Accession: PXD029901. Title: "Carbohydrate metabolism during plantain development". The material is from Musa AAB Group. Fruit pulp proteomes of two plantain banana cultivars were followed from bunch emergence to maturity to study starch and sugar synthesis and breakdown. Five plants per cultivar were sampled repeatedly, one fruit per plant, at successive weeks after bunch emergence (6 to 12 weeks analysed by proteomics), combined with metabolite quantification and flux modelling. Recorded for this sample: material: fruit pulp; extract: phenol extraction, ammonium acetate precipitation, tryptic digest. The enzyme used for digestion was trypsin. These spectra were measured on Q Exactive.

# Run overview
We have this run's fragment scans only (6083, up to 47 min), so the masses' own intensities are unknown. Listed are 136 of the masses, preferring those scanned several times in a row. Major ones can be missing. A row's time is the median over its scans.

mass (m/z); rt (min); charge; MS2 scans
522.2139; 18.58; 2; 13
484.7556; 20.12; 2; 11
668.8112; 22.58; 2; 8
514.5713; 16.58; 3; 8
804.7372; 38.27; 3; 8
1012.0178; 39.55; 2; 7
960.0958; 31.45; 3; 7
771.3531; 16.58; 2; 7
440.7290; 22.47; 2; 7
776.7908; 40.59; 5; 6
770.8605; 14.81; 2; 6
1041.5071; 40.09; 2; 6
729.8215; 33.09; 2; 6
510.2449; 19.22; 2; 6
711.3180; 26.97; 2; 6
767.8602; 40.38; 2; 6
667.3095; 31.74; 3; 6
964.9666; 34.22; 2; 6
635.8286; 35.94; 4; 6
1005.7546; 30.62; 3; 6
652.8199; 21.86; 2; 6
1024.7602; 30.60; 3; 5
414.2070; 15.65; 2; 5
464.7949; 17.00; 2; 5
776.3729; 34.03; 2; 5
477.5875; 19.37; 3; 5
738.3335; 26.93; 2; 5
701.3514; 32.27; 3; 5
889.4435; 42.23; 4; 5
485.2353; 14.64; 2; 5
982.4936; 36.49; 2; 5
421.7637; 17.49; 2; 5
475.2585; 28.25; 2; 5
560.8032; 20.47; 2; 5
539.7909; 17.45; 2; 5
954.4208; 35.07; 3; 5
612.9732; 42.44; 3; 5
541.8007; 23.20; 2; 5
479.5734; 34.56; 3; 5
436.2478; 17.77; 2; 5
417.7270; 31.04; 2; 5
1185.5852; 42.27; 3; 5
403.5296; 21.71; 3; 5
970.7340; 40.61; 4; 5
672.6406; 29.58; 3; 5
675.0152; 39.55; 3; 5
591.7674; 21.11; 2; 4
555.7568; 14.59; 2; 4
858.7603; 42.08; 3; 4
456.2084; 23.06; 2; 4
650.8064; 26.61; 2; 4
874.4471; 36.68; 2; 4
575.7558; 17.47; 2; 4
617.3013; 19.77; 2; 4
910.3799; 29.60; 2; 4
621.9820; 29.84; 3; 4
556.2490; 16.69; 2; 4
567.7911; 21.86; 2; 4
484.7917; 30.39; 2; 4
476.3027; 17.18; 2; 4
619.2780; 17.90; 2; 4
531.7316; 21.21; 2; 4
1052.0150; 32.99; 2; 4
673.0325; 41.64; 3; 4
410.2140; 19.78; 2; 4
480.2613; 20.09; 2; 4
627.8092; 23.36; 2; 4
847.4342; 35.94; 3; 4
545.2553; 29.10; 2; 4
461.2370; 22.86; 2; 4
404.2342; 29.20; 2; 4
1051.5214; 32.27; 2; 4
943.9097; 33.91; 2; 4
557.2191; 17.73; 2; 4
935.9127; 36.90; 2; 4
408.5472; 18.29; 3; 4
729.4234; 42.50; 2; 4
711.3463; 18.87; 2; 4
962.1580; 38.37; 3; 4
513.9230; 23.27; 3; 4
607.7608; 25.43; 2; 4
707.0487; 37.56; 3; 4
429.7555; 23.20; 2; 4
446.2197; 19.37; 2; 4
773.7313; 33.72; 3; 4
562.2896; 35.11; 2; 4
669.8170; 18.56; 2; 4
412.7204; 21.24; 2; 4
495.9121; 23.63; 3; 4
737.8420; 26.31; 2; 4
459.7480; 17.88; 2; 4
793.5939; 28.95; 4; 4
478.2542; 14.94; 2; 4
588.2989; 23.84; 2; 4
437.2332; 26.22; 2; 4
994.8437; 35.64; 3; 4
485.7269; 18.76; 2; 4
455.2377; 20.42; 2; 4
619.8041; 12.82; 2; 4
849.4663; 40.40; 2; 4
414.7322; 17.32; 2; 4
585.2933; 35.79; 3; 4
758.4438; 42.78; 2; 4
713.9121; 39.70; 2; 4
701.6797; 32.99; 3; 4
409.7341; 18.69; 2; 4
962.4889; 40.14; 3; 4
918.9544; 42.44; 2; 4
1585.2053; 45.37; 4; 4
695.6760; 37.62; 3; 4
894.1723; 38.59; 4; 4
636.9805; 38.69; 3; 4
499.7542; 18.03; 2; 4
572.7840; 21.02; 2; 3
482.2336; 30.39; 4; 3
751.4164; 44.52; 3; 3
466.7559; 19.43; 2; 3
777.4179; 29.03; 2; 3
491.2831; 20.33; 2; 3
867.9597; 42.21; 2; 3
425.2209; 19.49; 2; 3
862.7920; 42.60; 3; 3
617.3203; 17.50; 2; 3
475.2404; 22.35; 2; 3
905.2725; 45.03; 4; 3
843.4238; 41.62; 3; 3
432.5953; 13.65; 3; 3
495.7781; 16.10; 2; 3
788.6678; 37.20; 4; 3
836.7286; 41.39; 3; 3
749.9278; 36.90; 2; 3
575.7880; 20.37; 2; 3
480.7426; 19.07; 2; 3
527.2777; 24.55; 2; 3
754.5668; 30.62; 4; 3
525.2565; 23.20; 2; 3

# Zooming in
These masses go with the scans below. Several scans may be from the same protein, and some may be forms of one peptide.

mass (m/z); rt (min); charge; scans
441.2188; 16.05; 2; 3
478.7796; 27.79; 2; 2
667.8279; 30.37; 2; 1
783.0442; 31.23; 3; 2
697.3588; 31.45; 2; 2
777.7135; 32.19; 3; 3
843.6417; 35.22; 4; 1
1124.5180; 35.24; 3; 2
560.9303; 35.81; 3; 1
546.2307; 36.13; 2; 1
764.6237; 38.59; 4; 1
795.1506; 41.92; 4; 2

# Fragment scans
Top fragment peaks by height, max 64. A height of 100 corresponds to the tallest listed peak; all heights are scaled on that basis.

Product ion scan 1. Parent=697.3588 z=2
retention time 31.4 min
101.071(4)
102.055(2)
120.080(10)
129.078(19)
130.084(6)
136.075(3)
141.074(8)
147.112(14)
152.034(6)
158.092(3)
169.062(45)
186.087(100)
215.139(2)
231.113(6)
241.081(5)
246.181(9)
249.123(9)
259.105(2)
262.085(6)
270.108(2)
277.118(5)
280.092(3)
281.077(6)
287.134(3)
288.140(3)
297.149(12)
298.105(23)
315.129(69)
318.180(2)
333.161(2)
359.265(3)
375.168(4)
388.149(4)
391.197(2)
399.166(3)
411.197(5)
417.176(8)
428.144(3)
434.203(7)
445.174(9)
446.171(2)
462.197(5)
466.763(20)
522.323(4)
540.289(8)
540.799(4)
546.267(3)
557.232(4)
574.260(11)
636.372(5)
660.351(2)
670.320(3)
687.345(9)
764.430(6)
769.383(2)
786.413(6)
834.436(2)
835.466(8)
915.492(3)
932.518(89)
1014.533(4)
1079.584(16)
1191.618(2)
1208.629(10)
Top hit: GQEFPAQNYIVK
Est. probability: 99%
Source protein: Formate dehydrogenase, mitochondrial (GSMUA_204030.1, A0A804I759, Musa acuminata)
Annotation:
147.112	y1
246.181	y2
359.265	y3
522.323	y4
636.372	y5
764.430	y6
835.466	y7
932.518	y8
466.763	y8++
1079.584	y9
1208.629	y10
186.087	b2
315.129	b3
462.197	b4
130.084	y1-NH3
915.492	y8-NH3
169.062	b2-NH3
298.105	b3-NH3
445.174	b4-NH3
158.092	a2
287.134	a3
434.203	a4
249.123	int. EF-CO
259.105	int. EF-H2O
277.118	int. EF
391.197	int. NYI
411.197	int. PAQN
574.260	int. PAQNY
687.345	int. PAQNYI
101.071	immonium Q
102.055	immonium E
120.080	immonium F
136.075	immonium Y

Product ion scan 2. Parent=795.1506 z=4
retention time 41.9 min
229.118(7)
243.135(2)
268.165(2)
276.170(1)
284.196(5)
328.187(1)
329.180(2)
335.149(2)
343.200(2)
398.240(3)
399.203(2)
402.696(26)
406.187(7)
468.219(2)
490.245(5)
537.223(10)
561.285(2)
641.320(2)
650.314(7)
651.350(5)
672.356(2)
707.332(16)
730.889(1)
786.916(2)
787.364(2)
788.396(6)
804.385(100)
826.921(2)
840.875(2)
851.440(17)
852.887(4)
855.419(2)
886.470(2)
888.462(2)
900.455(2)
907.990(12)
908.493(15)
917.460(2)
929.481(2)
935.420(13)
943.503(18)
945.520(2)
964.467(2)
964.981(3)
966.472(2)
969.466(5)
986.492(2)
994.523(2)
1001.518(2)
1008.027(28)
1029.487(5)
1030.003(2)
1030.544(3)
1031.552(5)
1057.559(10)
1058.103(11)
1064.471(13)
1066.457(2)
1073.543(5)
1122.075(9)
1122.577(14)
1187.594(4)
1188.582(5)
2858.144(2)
Top hit: VKDLSQADFGRLEIELAEVEMPGLMAC[Carbamidomethyl]R
Est. probability: 99%
Source protein: Adenosylhomocysteinase (GSMUA_220120.1, A0A804KET5, Musa acuminata)
Annotation:
335.149	y2
406.187	y3
537.223	y4
650.314	y5
707.332	y6
804.385	y7
402.696	y7++
935.420	y8
468.219	y8++
1064.471	y9
343.200	b3
786.916	b14++
851.440	b15++
907.990	b16++
943.503	b17++
1008.027	b18++
672.356	b18+++
1057.559	b19++
1122.075	b20++
1187.594	b21++
787.364	y7-NH3
986.492	b9-H2O
229.118	int. DL
243.135	int. LE
268.165	int. PGL
329.180	int. LSQ
399.203	int. MPGL
908.493	b16++ iso1
1122.577	b20++ iso1

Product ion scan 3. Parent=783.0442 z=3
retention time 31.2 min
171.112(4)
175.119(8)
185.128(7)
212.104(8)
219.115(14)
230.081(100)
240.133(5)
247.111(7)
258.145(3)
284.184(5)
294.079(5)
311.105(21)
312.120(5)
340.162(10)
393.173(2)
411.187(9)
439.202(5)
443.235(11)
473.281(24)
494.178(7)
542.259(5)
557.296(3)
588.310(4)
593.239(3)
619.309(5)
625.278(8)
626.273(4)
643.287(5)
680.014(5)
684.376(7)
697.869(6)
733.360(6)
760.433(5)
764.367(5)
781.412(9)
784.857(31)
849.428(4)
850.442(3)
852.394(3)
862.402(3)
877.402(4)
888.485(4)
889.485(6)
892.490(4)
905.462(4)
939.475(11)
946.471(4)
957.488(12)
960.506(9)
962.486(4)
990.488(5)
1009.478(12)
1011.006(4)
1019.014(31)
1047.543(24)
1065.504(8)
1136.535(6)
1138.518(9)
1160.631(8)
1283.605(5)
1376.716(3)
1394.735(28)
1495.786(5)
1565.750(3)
Top hit: YM[Oxidation]PNQAMTPHISGTTIDGQLR
Est. probability: 99%
Source protein: Formate dehydrogenase, mitochondrial (GSMUA_204030.1, A0A804I759, Musa acuminata)
Annotation:
175.119	y1
473.281	y4
588.310	y5
960.506	y9
1047.543	y10
1160.631	y11
1394.735	y13
697.869	y13++
1495.786	y14
849.428	y16++
1019.014	y19++
311.105	b2
684.376	y6-NH3
443.235	y8-H2O++
1376.716	y13-H2O
240.133	int. ISG-H2O
258.145	int. ISG
340.162	int. PNQ
643.287	int. PNQAMT

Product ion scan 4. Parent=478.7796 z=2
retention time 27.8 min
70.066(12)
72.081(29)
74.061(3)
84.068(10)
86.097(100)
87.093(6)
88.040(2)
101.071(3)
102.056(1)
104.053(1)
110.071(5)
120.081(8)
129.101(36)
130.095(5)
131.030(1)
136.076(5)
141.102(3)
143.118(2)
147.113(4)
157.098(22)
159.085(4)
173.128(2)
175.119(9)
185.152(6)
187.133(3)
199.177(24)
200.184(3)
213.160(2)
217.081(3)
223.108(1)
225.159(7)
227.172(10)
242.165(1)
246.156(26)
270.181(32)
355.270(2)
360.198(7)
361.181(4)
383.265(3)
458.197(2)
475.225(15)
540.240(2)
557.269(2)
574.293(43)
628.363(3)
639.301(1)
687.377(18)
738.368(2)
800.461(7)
Top hit: GVLIVNN[Deamidated]AR
Est. probability: 60%
Also possible: GVLIVN[Deamidated]NAR (prob. 40%)
The doubt is over which residue is modified.
Source protein: Formate dehydrogenase, mitochondrial (GSMUA_204030.1, A0A804I759, Musa acuminata)
Annotation (first sequence):
175.119	y1
246.156	y2
361.181	y3
475.225	y4
574.293	y5
687.377	y6
800.461	y7
157.098	b2
270.181	b3
383.265	b4
458.197	y4-NH3
557.269	y5-NH3
129.101	a2
355.270	a4
213.160	int. VL
72.081	immonium V
86.097	immonium L/I

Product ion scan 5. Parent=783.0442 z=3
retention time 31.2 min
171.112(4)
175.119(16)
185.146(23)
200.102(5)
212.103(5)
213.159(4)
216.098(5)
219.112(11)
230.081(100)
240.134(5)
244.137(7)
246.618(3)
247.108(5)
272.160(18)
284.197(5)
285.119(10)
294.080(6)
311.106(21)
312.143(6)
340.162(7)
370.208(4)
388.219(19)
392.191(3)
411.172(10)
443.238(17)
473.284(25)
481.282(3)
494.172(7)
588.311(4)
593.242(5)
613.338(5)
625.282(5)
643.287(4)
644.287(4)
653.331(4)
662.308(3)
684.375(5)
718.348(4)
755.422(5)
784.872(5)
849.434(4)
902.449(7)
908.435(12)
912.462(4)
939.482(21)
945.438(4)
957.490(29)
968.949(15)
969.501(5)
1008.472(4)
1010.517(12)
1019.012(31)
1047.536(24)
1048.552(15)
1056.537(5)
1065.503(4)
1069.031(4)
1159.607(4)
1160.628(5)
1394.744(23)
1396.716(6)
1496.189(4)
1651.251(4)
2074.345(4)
The same precursor as scan 3 and at about the same time. Shared peaks include that scan's y1, y4, y5, y10, y11, y13, y16++ and y19++.
Top hit: YM[Oxidation]PNQAMTPHISGTTIDGQLR
Est. probability: 90%
Source protein: Formate dehydrogenase, mitochondrial (GSMUA_204030.1, A0A804I759, Musa acuminata)
Annotation:
175.119	y1
473.284	y4
588.311	y5
1047.536	y10
1160.628	y11
1394.744	y13
849.434	y16++
1019.012	y19++
311.106	b2
684.375	y6-NH3
443.238	y8-H2O++
247.108	b2-CH4SO
340.162	int. PNQ
643.287	int. PNQAMT

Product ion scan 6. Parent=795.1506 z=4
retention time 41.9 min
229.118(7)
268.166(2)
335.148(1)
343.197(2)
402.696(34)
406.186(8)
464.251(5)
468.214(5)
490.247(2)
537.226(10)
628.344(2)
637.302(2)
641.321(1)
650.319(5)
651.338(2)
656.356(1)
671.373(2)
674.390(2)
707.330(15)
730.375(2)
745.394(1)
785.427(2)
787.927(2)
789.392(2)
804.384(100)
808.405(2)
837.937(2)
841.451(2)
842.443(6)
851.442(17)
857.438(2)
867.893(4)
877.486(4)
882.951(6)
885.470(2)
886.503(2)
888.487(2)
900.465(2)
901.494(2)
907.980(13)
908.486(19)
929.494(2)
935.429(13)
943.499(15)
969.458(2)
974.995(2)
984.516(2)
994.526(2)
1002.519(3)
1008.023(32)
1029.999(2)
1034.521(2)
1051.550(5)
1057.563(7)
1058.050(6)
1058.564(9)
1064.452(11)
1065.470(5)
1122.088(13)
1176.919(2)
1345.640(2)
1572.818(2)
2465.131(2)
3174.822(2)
Same precursor as scan 2 and at about the same time. The peaks in common include scan 2's y4, y5, y6, y7, y7++, y8, y8++ and y9.
Top hit: VKDLSQADFGRLEIELAEVEMPGLMAC[Carbamidomethyl]R
Est. probability: 99%
Source protein: Adenosylhomocysteinase (GSMUA_220120.1, A0A804KET5, Musa acuminata)
Annotation:
335.148	y2
406.186	y3
537.226	y4
650.319	y5
707.330	y6
804.384	y7
402.696	y7++
935.429	y8
468.214	y8++
1064.452	y9
343.197	b3
671.373	b6
857.438	b8
730.375	b13++
1572.818	b14
851.442	b15++
907.980	b16++
943.499	b17++
1008.023	b18++
1057.563	b19++
1122.088	b20++
842.443	b15-H2O++
229.118	int. DL
268.166	int. PGL
908.486	b16++ iso1

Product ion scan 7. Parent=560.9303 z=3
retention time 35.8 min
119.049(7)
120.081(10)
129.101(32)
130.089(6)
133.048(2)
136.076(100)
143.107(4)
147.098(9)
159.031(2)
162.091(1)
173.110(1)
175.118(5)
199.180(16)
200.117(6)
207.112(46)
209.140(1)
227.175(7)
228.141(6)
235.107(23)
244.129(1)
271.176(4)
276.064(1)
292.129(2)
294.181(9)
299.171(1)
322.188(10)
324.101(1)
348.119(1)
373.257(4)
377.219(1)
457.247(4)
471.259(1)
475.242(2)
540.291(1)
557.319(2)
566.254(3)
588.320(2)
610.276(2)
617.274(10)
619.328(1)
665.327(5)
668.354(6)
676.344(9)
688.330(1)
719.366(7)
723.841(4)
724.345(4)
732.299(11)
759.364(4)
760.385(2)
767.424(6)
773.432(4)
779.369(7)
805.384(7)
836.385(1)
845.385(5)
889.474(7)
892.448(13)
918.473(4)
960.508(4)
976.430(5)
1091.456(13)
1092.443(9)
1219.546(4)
Top hit: YAAGVKDMLDC[Carbamidomethyl]YFK
Est. probability: 99%
Source protein: Formate dehydrogenase, mitochondrial (GSMUA_204030.1, A0A804I759, Musa acuminata)
Annotation:
294.181	y2
457.247	y3
617.274	y4
732.299	y5
845.385	y6
976.430	y7
1091.456	y8
1219.546	y9
610.276	y9++
688.330	y11++
723.841	y12++
759.364	y13++
235.107	b2
836.385	b8
475.242	b9++
129.101	y1-H2O
130.089	y1-NH3
207.112	a2
244.129	int. KD
276.064	int. DC[Carbamidomethyl]
299.171	int. AAGV
324.101	int. C[Carbamidomethyl]Y
120.081	immonium F
136.076	immonium Y
724.345	y12++ iso1

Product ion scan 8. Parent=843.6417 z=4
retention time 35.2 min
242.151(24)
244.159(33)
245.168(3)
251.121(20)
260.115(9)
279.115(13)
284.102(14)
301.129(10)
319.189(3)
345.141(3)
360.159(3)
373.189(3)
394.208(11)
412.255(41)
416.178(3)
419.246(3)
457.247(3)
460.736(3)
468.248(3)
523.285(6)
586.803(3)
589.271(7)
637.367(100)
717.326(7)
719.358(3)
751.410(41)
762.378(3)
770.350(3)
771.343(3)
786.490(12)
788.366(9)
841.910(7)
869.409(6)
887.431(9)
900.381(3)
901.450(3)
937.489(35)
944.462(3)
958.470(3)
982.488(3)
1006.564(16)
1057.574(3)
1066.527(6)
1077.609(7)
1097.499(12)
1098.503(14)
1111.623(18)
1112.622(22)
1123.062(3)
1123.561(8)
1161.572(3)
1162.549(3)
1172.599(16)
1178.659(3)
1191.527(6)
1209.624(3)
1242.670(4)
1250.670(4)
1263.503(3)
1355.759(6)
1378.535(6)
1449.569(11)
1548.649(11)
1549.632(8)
Top hit: GAIMDTQAVADAC[Carbamidomethyl]SSGHIAGYSGDVWNPQPAPK
Est. probability: 90%
Source protein: Formate dehydrogenase, mitochondrial (GSMUA_204030.1, A0A804I759, Musa acuminata)
Annotation:
412.255	y4
637.367	y6
319.189	y6++
751.410	y7
937.489	y8
242.151	b3
373.189	b4
589.271	b6
717.326	b7
788.366	b8
887.431	b9
958.470	b10
523.285	y5-NH3
460.736	y8-NH3++
841.910	y16-NH3++
982.488	y19-NH3++
770.350	b8-H2O
771.343	b8-NH3
869.409	b9-H2O
301.129	int. WN
345.141	int. DTQ
360.159	int. IMD
394.208	int. PQPA
416.178	int. DTQA

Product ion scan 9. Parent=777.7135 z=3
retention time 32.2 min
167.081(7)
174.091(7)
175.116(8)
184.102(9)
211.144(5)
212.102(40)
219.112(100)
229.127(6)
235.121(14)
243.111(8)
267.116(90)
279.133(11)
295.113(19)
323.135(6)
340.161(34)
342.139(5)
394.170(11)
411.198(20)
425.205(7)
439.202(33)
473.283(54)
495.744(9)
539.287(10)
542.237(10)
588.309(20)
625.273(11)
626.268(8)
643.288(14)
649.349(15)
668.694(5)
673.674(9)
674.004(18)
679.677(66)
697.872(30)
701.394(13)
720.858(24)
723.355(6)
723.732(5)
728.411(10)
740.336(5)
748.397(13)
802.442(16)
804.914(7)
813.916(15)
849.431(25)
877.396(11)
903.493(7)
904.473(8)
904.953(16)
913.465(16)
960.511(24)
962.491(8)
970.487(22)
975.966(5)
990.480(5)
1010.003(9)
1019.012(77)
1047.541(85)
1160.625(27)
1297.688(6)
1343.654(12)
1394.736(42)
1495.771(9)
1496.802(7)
Against scan 3, this peptide measures about 15.99 Da lighter. Shared peaks include that scan's y5, y9, y10, y11, y13, y13++, y16++ and y19++. Shifted by that mass: scan 3's b2 to 295.113.
Top hit: YMPNQAMTPHISGTTIDGQLR
Est. probability: 99%
Source protein: Formate dehydrogenase, mitochondrial (GSMUA_204030.1, A0A804I759, Musa acuminata)
Annotation:
473.283	y4
588.309	y5
701.394	y6
802.442	y7
903.493	y8
960.511	y9
1047.541	y10
1160.625	y11
1297.688	y12
649.349	y12++
1394.736	y13
697.872	y13++
748.397	y14++
813.916	y15++
849.431	y16++
913.465	y17++
970.487	y18++
1019.012	y19++
679.677	y19+++
723.355	y20+++
295.113	b2
804.914	y15-H2O++
904.953	y17-NH3++
1010.003	y19-H2O++
267.116	a2
212.102	int. PN
235.121	int. PH
340.161	int. PNQ
411.198	int. PNQA
542.237	int. PNQAM
643.288	int. PNQAMT

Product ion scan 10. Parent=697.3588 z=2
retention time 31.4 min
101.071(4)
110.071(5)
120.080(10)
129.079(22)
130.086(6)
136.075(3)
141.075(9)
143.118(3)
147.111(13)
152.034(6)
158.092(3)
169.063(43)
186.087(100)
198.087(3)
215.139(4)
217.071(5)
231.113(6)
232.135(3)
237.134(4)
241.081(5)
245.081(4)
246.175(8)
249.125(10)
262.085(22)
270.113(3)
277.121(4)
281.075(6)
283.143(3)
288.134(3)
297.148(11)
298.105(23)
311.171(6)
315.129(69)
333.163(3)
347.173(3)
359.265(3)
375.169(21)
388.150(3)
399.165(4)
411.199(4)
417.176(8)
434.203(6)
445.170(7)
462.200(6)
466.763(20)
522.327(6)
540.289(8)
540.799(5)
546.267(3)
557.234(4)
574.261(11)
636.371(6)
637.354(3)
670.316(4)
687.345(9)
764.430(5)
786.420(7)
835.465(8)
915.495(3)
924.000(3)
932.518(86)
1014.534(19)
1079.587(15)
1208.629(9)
The same precursor as scan 1 and at about the same time. Shared peaks include that scan's y4, y5, y6, y7, y8, y8++, y9 and y10.
Top hit: GQEFPAQNYIVK
Est. probability: 99%
Source protein: Formate dehydrogenase, mitochondrial (GSMUA_204030.1, A0A804I759, Musa acuminata)
Annotation:
147.111	y1
359.265	y3
522.327	y4
636.371	y5
764.430	y6
835.465	y7
932.518	y8
466.763	y8++
1079.587	y9
1208.629	y10
186.087	b2
315.129	b3
462.200	b4
130.086	y1-NH3
915.495	y8-NH3
169.063	b2-NH3
298.105	b3-NH3
445.170	b4-NH3
158.092	a2
434.203	a4
411.199	int. PAQN
574.261	int. PAQNY
687.345	int. PAQNYI
101.071	immonium Q
120.080	immonium F
136.075	immonium Y

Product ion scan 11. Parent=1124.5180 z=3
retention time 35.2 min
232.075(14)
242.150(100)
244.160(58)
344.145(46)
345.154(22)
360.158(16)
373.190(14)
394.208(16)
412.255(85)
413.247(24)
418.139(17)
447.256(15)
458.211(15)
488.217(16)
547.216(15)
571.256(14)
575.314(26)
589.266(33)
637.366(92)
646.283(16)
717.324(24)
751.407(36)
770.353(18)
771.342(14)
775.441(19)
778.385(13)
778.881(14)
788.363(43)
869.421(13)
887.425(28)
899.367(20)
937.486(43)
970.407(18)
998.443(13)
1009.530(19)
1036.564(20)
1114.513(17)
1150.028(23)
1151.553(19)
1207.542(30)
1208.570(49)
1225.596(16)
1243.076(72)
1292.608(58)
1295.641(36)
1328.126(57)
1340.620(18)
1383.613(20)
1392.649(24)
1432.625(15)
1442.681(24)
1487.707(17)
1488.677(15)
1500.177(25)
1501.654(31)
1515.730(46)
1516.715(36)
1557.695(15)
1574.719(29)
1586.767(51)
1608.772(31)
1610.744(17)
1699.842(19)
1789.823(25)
Same neutral mass as scan 8, at another charge and at about the same time. Shared peaks include that scan's b6, b7, b8, b9, y4, y6, y7 and y8.
Top hit: GAIMDTQAVADAC[Carbamidomethyl]SSGHIAGYSGDVWNPQPAPK
Est. probability: 99%
Source protein: Formate dehydrogenase, mitochondrial (GSMUA_204030.1, A0A804I759, Musa acuminata)
Annotation:
412.255	y4
637.366	y6
751.407	y7
937.486	y8
1036.564	y9
1295.641	y12
1515.730	y14
1586.767	y15
1699.842	y16
1114.513	y21++
1150.028	y22++
1207.542	y23++
1243.076	y24++
1292.608	y25++
1328.126	y26++
1442.681	y28++
1500.177	y29++
242.150	b3
373.190	b4
488.217	b5
589.266	b6
717.324	b7
788.363	b8
887.425	b9
1383.613	y27-NH3++
571.256	b6-H2O
770.353	b8-H2O
771.342	b8-NH3
869.421	b9-H2O
232.075	int. AC[Carbamidomethyl]
360.158	int. IMD
394.208	int. PQPA
418.139	int. ADAC[Carbamidomethyl]

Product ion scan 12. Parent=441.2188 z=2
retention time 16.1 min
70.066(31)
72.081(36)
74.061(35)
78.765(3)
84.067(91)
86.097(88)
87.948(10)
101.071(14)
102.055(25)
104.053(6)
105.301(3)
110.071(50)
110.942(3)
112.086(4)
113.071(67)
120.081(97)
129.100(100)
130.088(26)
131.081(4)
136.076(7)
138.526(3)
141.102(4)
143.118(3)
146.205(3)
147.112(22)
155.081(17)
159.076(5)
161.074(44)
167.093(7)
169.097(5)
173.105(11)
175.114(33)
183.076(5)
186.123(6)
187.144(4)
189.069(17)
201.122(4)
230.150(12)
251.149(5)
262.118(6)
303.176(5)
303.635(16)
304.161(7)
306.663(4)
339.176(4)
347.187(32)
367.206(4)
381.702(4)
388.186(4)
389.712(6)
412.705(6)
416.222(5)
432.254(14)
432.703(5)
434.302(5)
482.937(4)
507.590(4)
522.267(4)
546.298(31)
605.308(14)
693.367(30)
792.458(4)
Top hit: GMFNKER
Est. probability: 95%
Source protein: Formate dehydrogenase, mitochondrial (GSMUA_204030.1, A0A804I759, Musa acuminata)
Annotation:
304.161	y2
432.254	y3
546.298	y4
693.367	y5
347.187	y5++
412.705	y6++
189.069	b2
161.074	a2
432.703	parent-NH3++
102.055	immonium E
104.053	immonium M
112.086	immonium R-NH3
120.081	immonium F

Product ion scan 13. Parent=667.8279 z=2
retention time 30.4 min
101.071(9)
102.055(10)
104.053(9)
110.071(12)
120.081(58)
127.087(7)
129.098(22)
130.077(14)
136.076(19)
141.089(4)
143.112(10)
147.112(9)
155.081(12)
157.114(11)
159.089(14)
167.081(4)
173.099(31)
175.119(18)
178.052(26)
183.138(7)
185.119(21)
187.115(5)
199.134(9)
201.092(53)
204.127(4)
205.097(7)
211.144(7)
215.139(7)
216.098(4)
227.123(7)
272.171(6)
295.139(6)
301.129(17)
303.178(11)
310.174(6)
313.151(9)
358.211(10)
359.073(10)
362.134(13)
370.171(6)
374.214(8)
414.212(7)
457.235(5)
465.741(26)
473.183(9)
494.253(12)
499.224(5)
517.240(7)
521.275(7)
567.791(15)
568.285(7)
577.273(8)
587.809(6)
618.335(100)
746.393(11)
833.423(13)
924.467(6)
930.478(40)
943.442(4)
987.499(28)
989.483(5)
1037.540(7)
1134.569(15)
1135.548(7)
Top hit: AEFGPSQPFAGAR
Est. probability: 99%
Source protein: a variant or close relative of Adenosylhomocysteinase (GSMUA_220120.1, A0A804KET5, Musa acuminata)
Annotation:
175.119	y1
303.178	y3
374.214	y4
618.335	y6
746.393	y7
833.423	y8
930.478	y9
465.741	y9++
987.499	y10
494.253	y10++
1134.569	y11
567.791	y11++
127.087	int. GP-CO
155.081	int. GP
205.097	int. FG
216.098	int. SQ
295.139	int. PSQ-H2O
313.151	int. PSQ
370.171	int. GPSQ
101.071	immonium Q
102.055	immonium E
120.081	immonium F

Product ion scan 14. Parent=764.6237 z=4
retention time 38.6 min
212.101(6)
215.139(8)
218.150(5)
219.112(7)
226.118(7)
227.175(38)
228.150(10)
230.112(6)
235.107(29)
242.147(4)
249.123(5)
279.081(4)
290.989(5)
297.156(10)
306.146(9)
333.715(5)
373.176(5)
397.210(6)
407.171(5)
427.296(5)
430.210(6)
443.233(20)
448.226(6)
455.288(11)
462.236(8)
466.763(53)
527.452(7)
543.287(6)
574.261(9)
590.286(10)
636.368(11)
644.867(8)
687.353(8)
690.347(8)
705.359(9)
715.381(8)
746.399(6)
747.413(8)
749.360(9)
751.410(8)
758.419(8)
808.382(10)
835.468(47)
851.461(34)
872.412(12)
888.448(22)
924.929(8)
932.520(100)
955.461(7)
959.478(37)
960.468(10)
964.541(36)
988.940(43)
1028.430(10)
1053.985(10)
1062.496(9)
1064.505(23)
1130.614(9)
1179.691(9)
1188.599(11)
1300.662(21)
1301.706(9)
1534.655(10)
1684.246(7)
Relative to scan 1, this peptide measures about 1661.76 Da heavier. Recurring here: that scan's y5, y7, y8 and y8++.
Top hit: YAAGVKDMLDC[Carbamidomethyl]YFKGQEFPAQNYIVK
Est. probability: 90%
Source protein: Formate dehydrogenase, mitochondrial (GSMUA_204030.1, A0A804I759, Musa acuminata)
Annotation:
636.368	y5
835.468	y7
932.520	y8
466.763	y8++
1053.985	y17++
235.107	b2
306.146	b3
462.236	b5
705.359	b7
1064.505	b10
1534.655	b13
988.940	b17++
1062.496	b18++
747.413	y6-NH3
687.353	b7-H2O
297.156	int. PAQ
574.261	int. PAQNY

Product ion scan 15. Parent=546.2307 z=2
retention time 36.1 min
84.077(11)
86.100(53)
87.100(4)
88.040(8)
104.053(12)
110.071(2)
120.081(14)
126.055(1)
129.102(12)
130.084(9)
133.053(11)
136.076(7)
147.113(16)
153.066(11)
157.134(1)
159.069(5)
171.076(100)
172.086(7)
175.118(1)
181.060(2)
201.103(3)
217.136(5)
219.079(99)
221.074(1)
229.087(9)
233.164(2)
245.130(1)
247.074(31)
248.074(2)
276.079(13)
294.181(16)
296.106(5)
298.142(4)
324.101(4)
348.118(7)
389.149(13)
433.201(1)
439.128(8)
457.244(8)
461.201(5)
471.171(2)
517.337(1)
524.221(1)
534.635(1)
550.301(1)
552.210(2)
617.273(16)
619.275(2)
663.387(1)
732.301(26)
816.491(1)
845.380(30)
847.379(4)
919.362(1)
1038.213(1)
Relative to scan 7, the neutral mass is about 589.32 Da lighter. Shared peaks include that scan's y2, y3, y4, y5 and y6.
Top hit: DMLDC[Carbamidomethyl]YFK
Est. probability: 99%
Source protein: Formate dehydrogenase, mitochondrial (GSMUA_204030.1, A0A804I759, Musa acuminata)
Annotation:
147.113	y1
294.181	y2
457.244	y3
617.273	y4
732.301	y5
845.380	y6
247.074	b2
129.102	y1-H2O
130.084	y1-NH3
88.040	a1
219.079	a2
217.136	int. ML-CO
245.130	int. ML
296.106	int. C[Carbamidomethyl]Y-CO
324.101	int. C[Carbamidomethyl]Y
389.149	int. LDC[Carbamidomethyl]
439.128	int. DC[Carbamidomethyl]Y
471.171	int. C[Carbamidomethyl]YF
552.210	int. LDC[Carbamidomethyl]Y
104.053	immonium M
120.081	immonium F
136.076	immonium Y

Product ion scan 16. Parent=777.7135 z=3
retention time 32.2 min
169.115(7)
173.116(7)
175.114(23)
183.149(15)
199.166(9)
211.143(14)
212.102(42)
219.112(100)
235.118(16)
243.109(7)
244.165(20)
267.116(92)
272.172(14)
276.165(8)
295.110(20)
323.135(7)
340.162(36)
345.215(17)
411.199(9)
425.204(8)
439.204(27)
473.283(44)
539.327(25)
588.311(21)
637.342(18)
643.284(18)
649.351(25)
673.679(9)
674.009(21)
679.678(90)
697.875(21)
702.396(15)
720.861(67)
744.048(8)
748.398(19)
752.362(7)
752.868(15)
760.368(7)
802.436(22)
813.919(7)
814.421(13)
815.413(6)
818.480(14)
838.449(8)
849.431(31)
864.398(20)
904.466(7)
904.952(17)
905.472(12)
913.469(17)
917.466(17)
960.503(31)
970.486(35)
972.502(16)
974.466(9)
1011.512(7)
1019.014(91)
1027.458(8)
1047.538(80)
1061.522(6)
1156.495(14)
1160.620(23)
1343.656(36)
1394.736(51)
Same precursor as scan 9 and at about the same time. Shared peaks include that scan's y13++, y14++, y15++, y16++, y17++, y18++, y19++ and y19+++.
Top hit: YMPNQAMTPHISGTTIDGQLR
Est. probability: 99%
Source protein: Formate dehydrogenase, mitochondrial (GSMUA_204030.1, A0A804I759, Musa acuminata)
Annotation:
473.283	y4
588.311	y5
802.436	y7
960.503	y9
1047.538	y10
1160.620	y11
649.351	y12++
1394.736	y13
697.875	y13++
748.398	y14++
813.919	y15++
849.431	y16++
913.469	y17++
970.486	y18++
1019.014	y19++
679.678	y19+++
295.110	b2
904.466	y17-H2O++
904.952	y17-NH3++
267.116	a2
212.102	int. PN
235.118	int. PH
243.109	int. NQ
340.162	int. PNQ
411.199	int. PNQA
643.284	int. PNQAMT
814.421	y15++ iso1

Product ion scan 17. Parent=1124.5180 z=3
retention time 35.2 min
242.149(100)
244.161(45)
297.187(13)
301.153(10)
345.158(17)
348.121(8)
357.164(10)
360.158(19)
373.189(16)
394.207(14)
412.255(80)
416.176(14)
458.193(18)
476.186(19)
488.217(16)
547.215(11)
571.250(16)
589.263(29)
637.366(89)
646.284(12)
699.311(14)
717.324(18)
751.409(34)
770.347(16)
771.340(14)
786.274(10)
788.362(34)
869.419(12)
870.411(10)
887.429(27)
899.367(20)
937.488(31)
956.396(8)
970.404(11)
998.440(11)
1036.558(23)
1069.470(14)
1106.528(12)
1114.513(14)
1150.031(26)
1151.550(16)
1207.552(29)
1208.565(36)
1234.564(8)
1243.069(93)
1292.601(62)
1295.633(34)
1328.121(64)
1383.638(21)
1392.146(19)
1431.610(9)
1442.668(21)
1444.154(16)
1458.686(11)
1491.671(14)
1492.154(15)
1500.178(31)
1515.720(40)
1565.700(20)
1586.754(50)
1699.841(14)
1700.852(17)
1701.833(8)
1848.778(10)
The same precursor as scan 11 and at about the same time. Shared peaks include scan 11's y21++, y22++, y23++, y24++, y25++, y26++, y28++ and y29++.
Top hit: GAIMDTQAVADAC[Carbamidomethyl]SSGHIAGYSGDVWNPQPAPK
Est. probability: 99%
Source protein: Formate dehydrogenase, mitochondrial (GSMUA_204030.1, A0A804I759, Musa acuminata)
Annotation:
244.161	y2
412.255	y4
637.366	y6
751.409	y7
937.488	y8
1036.558	y9
1295.633	y12
1458.686	y13
1515.720	y14
1586.754	y15
1699.841	y16
1114.513	y21++
1150.031	y22++
1207.552	y23++
1243.069	y24++
1292.601	y25++
1328.121	y26++
1392.146	y27++
1442.668	y28++
1500.178	y29++
1565.700	y30++
242.149	b3
373.189	b4
488.217	b5
589.263	b6
717.324	b7
788.362	b8
887.429	b9
1383.638	y27-NH3++
1491.671	y29-NH3++
571.250	b6-H2O
699.311	b7-H2O
770.347	b8-H2O
771.340	b8-NH3
869.419	b9-H2O
870.411	b9-NH3
301.153	int. TQA
348.121	int. MDT
360.158	int. IMD
394.207	int. PQPA
416.176	int. DTQA
1700.852	y16 iso1

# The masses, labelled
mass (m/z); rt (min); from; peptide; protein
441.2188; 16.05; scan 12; GMFNKER; Formate dehydrogenase, mitochondrial (A0A804I759)
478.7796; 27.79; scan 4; GVLIVNN[Deamidated]AR (site uncertain); Formate dehydrogenase, mitochondrial (A0A804I759)
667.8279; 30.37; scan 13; AEFGPSQPFAGAR; a variant or close relative of Adenosylhomocysteinase (A0A804KET5)
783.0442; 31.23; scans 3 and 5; YM[Oxidation]PNQAMTPHISGTTIDGQLR; Formate dehydrogenase, mitochondrial (A0A804I759)
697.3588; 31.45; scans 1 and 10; GQEFPAQNYIVK; Formate dehydrogenase, mitochondrial (A0A804I759)
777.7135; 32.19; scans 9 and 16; YMPNQAMTPHISGTTIDGQLR; Formate dehydrogenase, mitochondrial (A0A804I759)
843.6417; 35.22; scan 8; GAIMDTQAVADAC[Carbamidomethyl]SSGHIAGYSGDVWNPQPAPK; Formate dehydrogenase, mitochondrial (A0A804I759)
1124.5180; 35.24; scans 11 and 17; GAIMDTQAVADAC[Carbamidomethyl]SSGHIAGYSGDVWNPQPAPK; Formate dehydrogenase, mitochondrial (A0A804I759)
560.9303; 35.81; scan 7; YAAGVKDMLDC[Carbamidomethyl]YFK; Formate dehydrogenase, mitochondrial (A0A804I759)
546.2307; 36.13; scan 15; DMLDC[Carbamidomethyl]YFK; Formate dehydrogenase, mitochondrial (A0A804I759)
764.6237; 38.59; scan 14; YAAGVKDMLDC[Carbamidomethyl]YFKGQEFPAQNYIVK; Formate dehydrogenase, mitochondrial (A0A804I759)
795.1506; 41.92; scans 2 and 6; VKDLSQADFGRLEIELAEVEMPGLMAC[Carbamidomethyl]R; Adenosylhomocysteinase (A0A804KET5)

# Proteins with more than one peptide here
- Scans 1, 3, 4, 5, 7, 8, 9, 10, 11, 12, 14, 15, 16 and 17: 8 peptides of Formate dehydrogenase, mitochondrial (GSMUA_204030.1, A0A804I759, Musa acuminata). These scans cover residues 268-274, 281-322 and 328-374 of its 383 residues.
- Scans 2, 6 and 13: 2 peptides of Adenosylhomocysteinase (GSMUA_220120.1, A0A804KET5, Musa acuminata) or of its close relatives.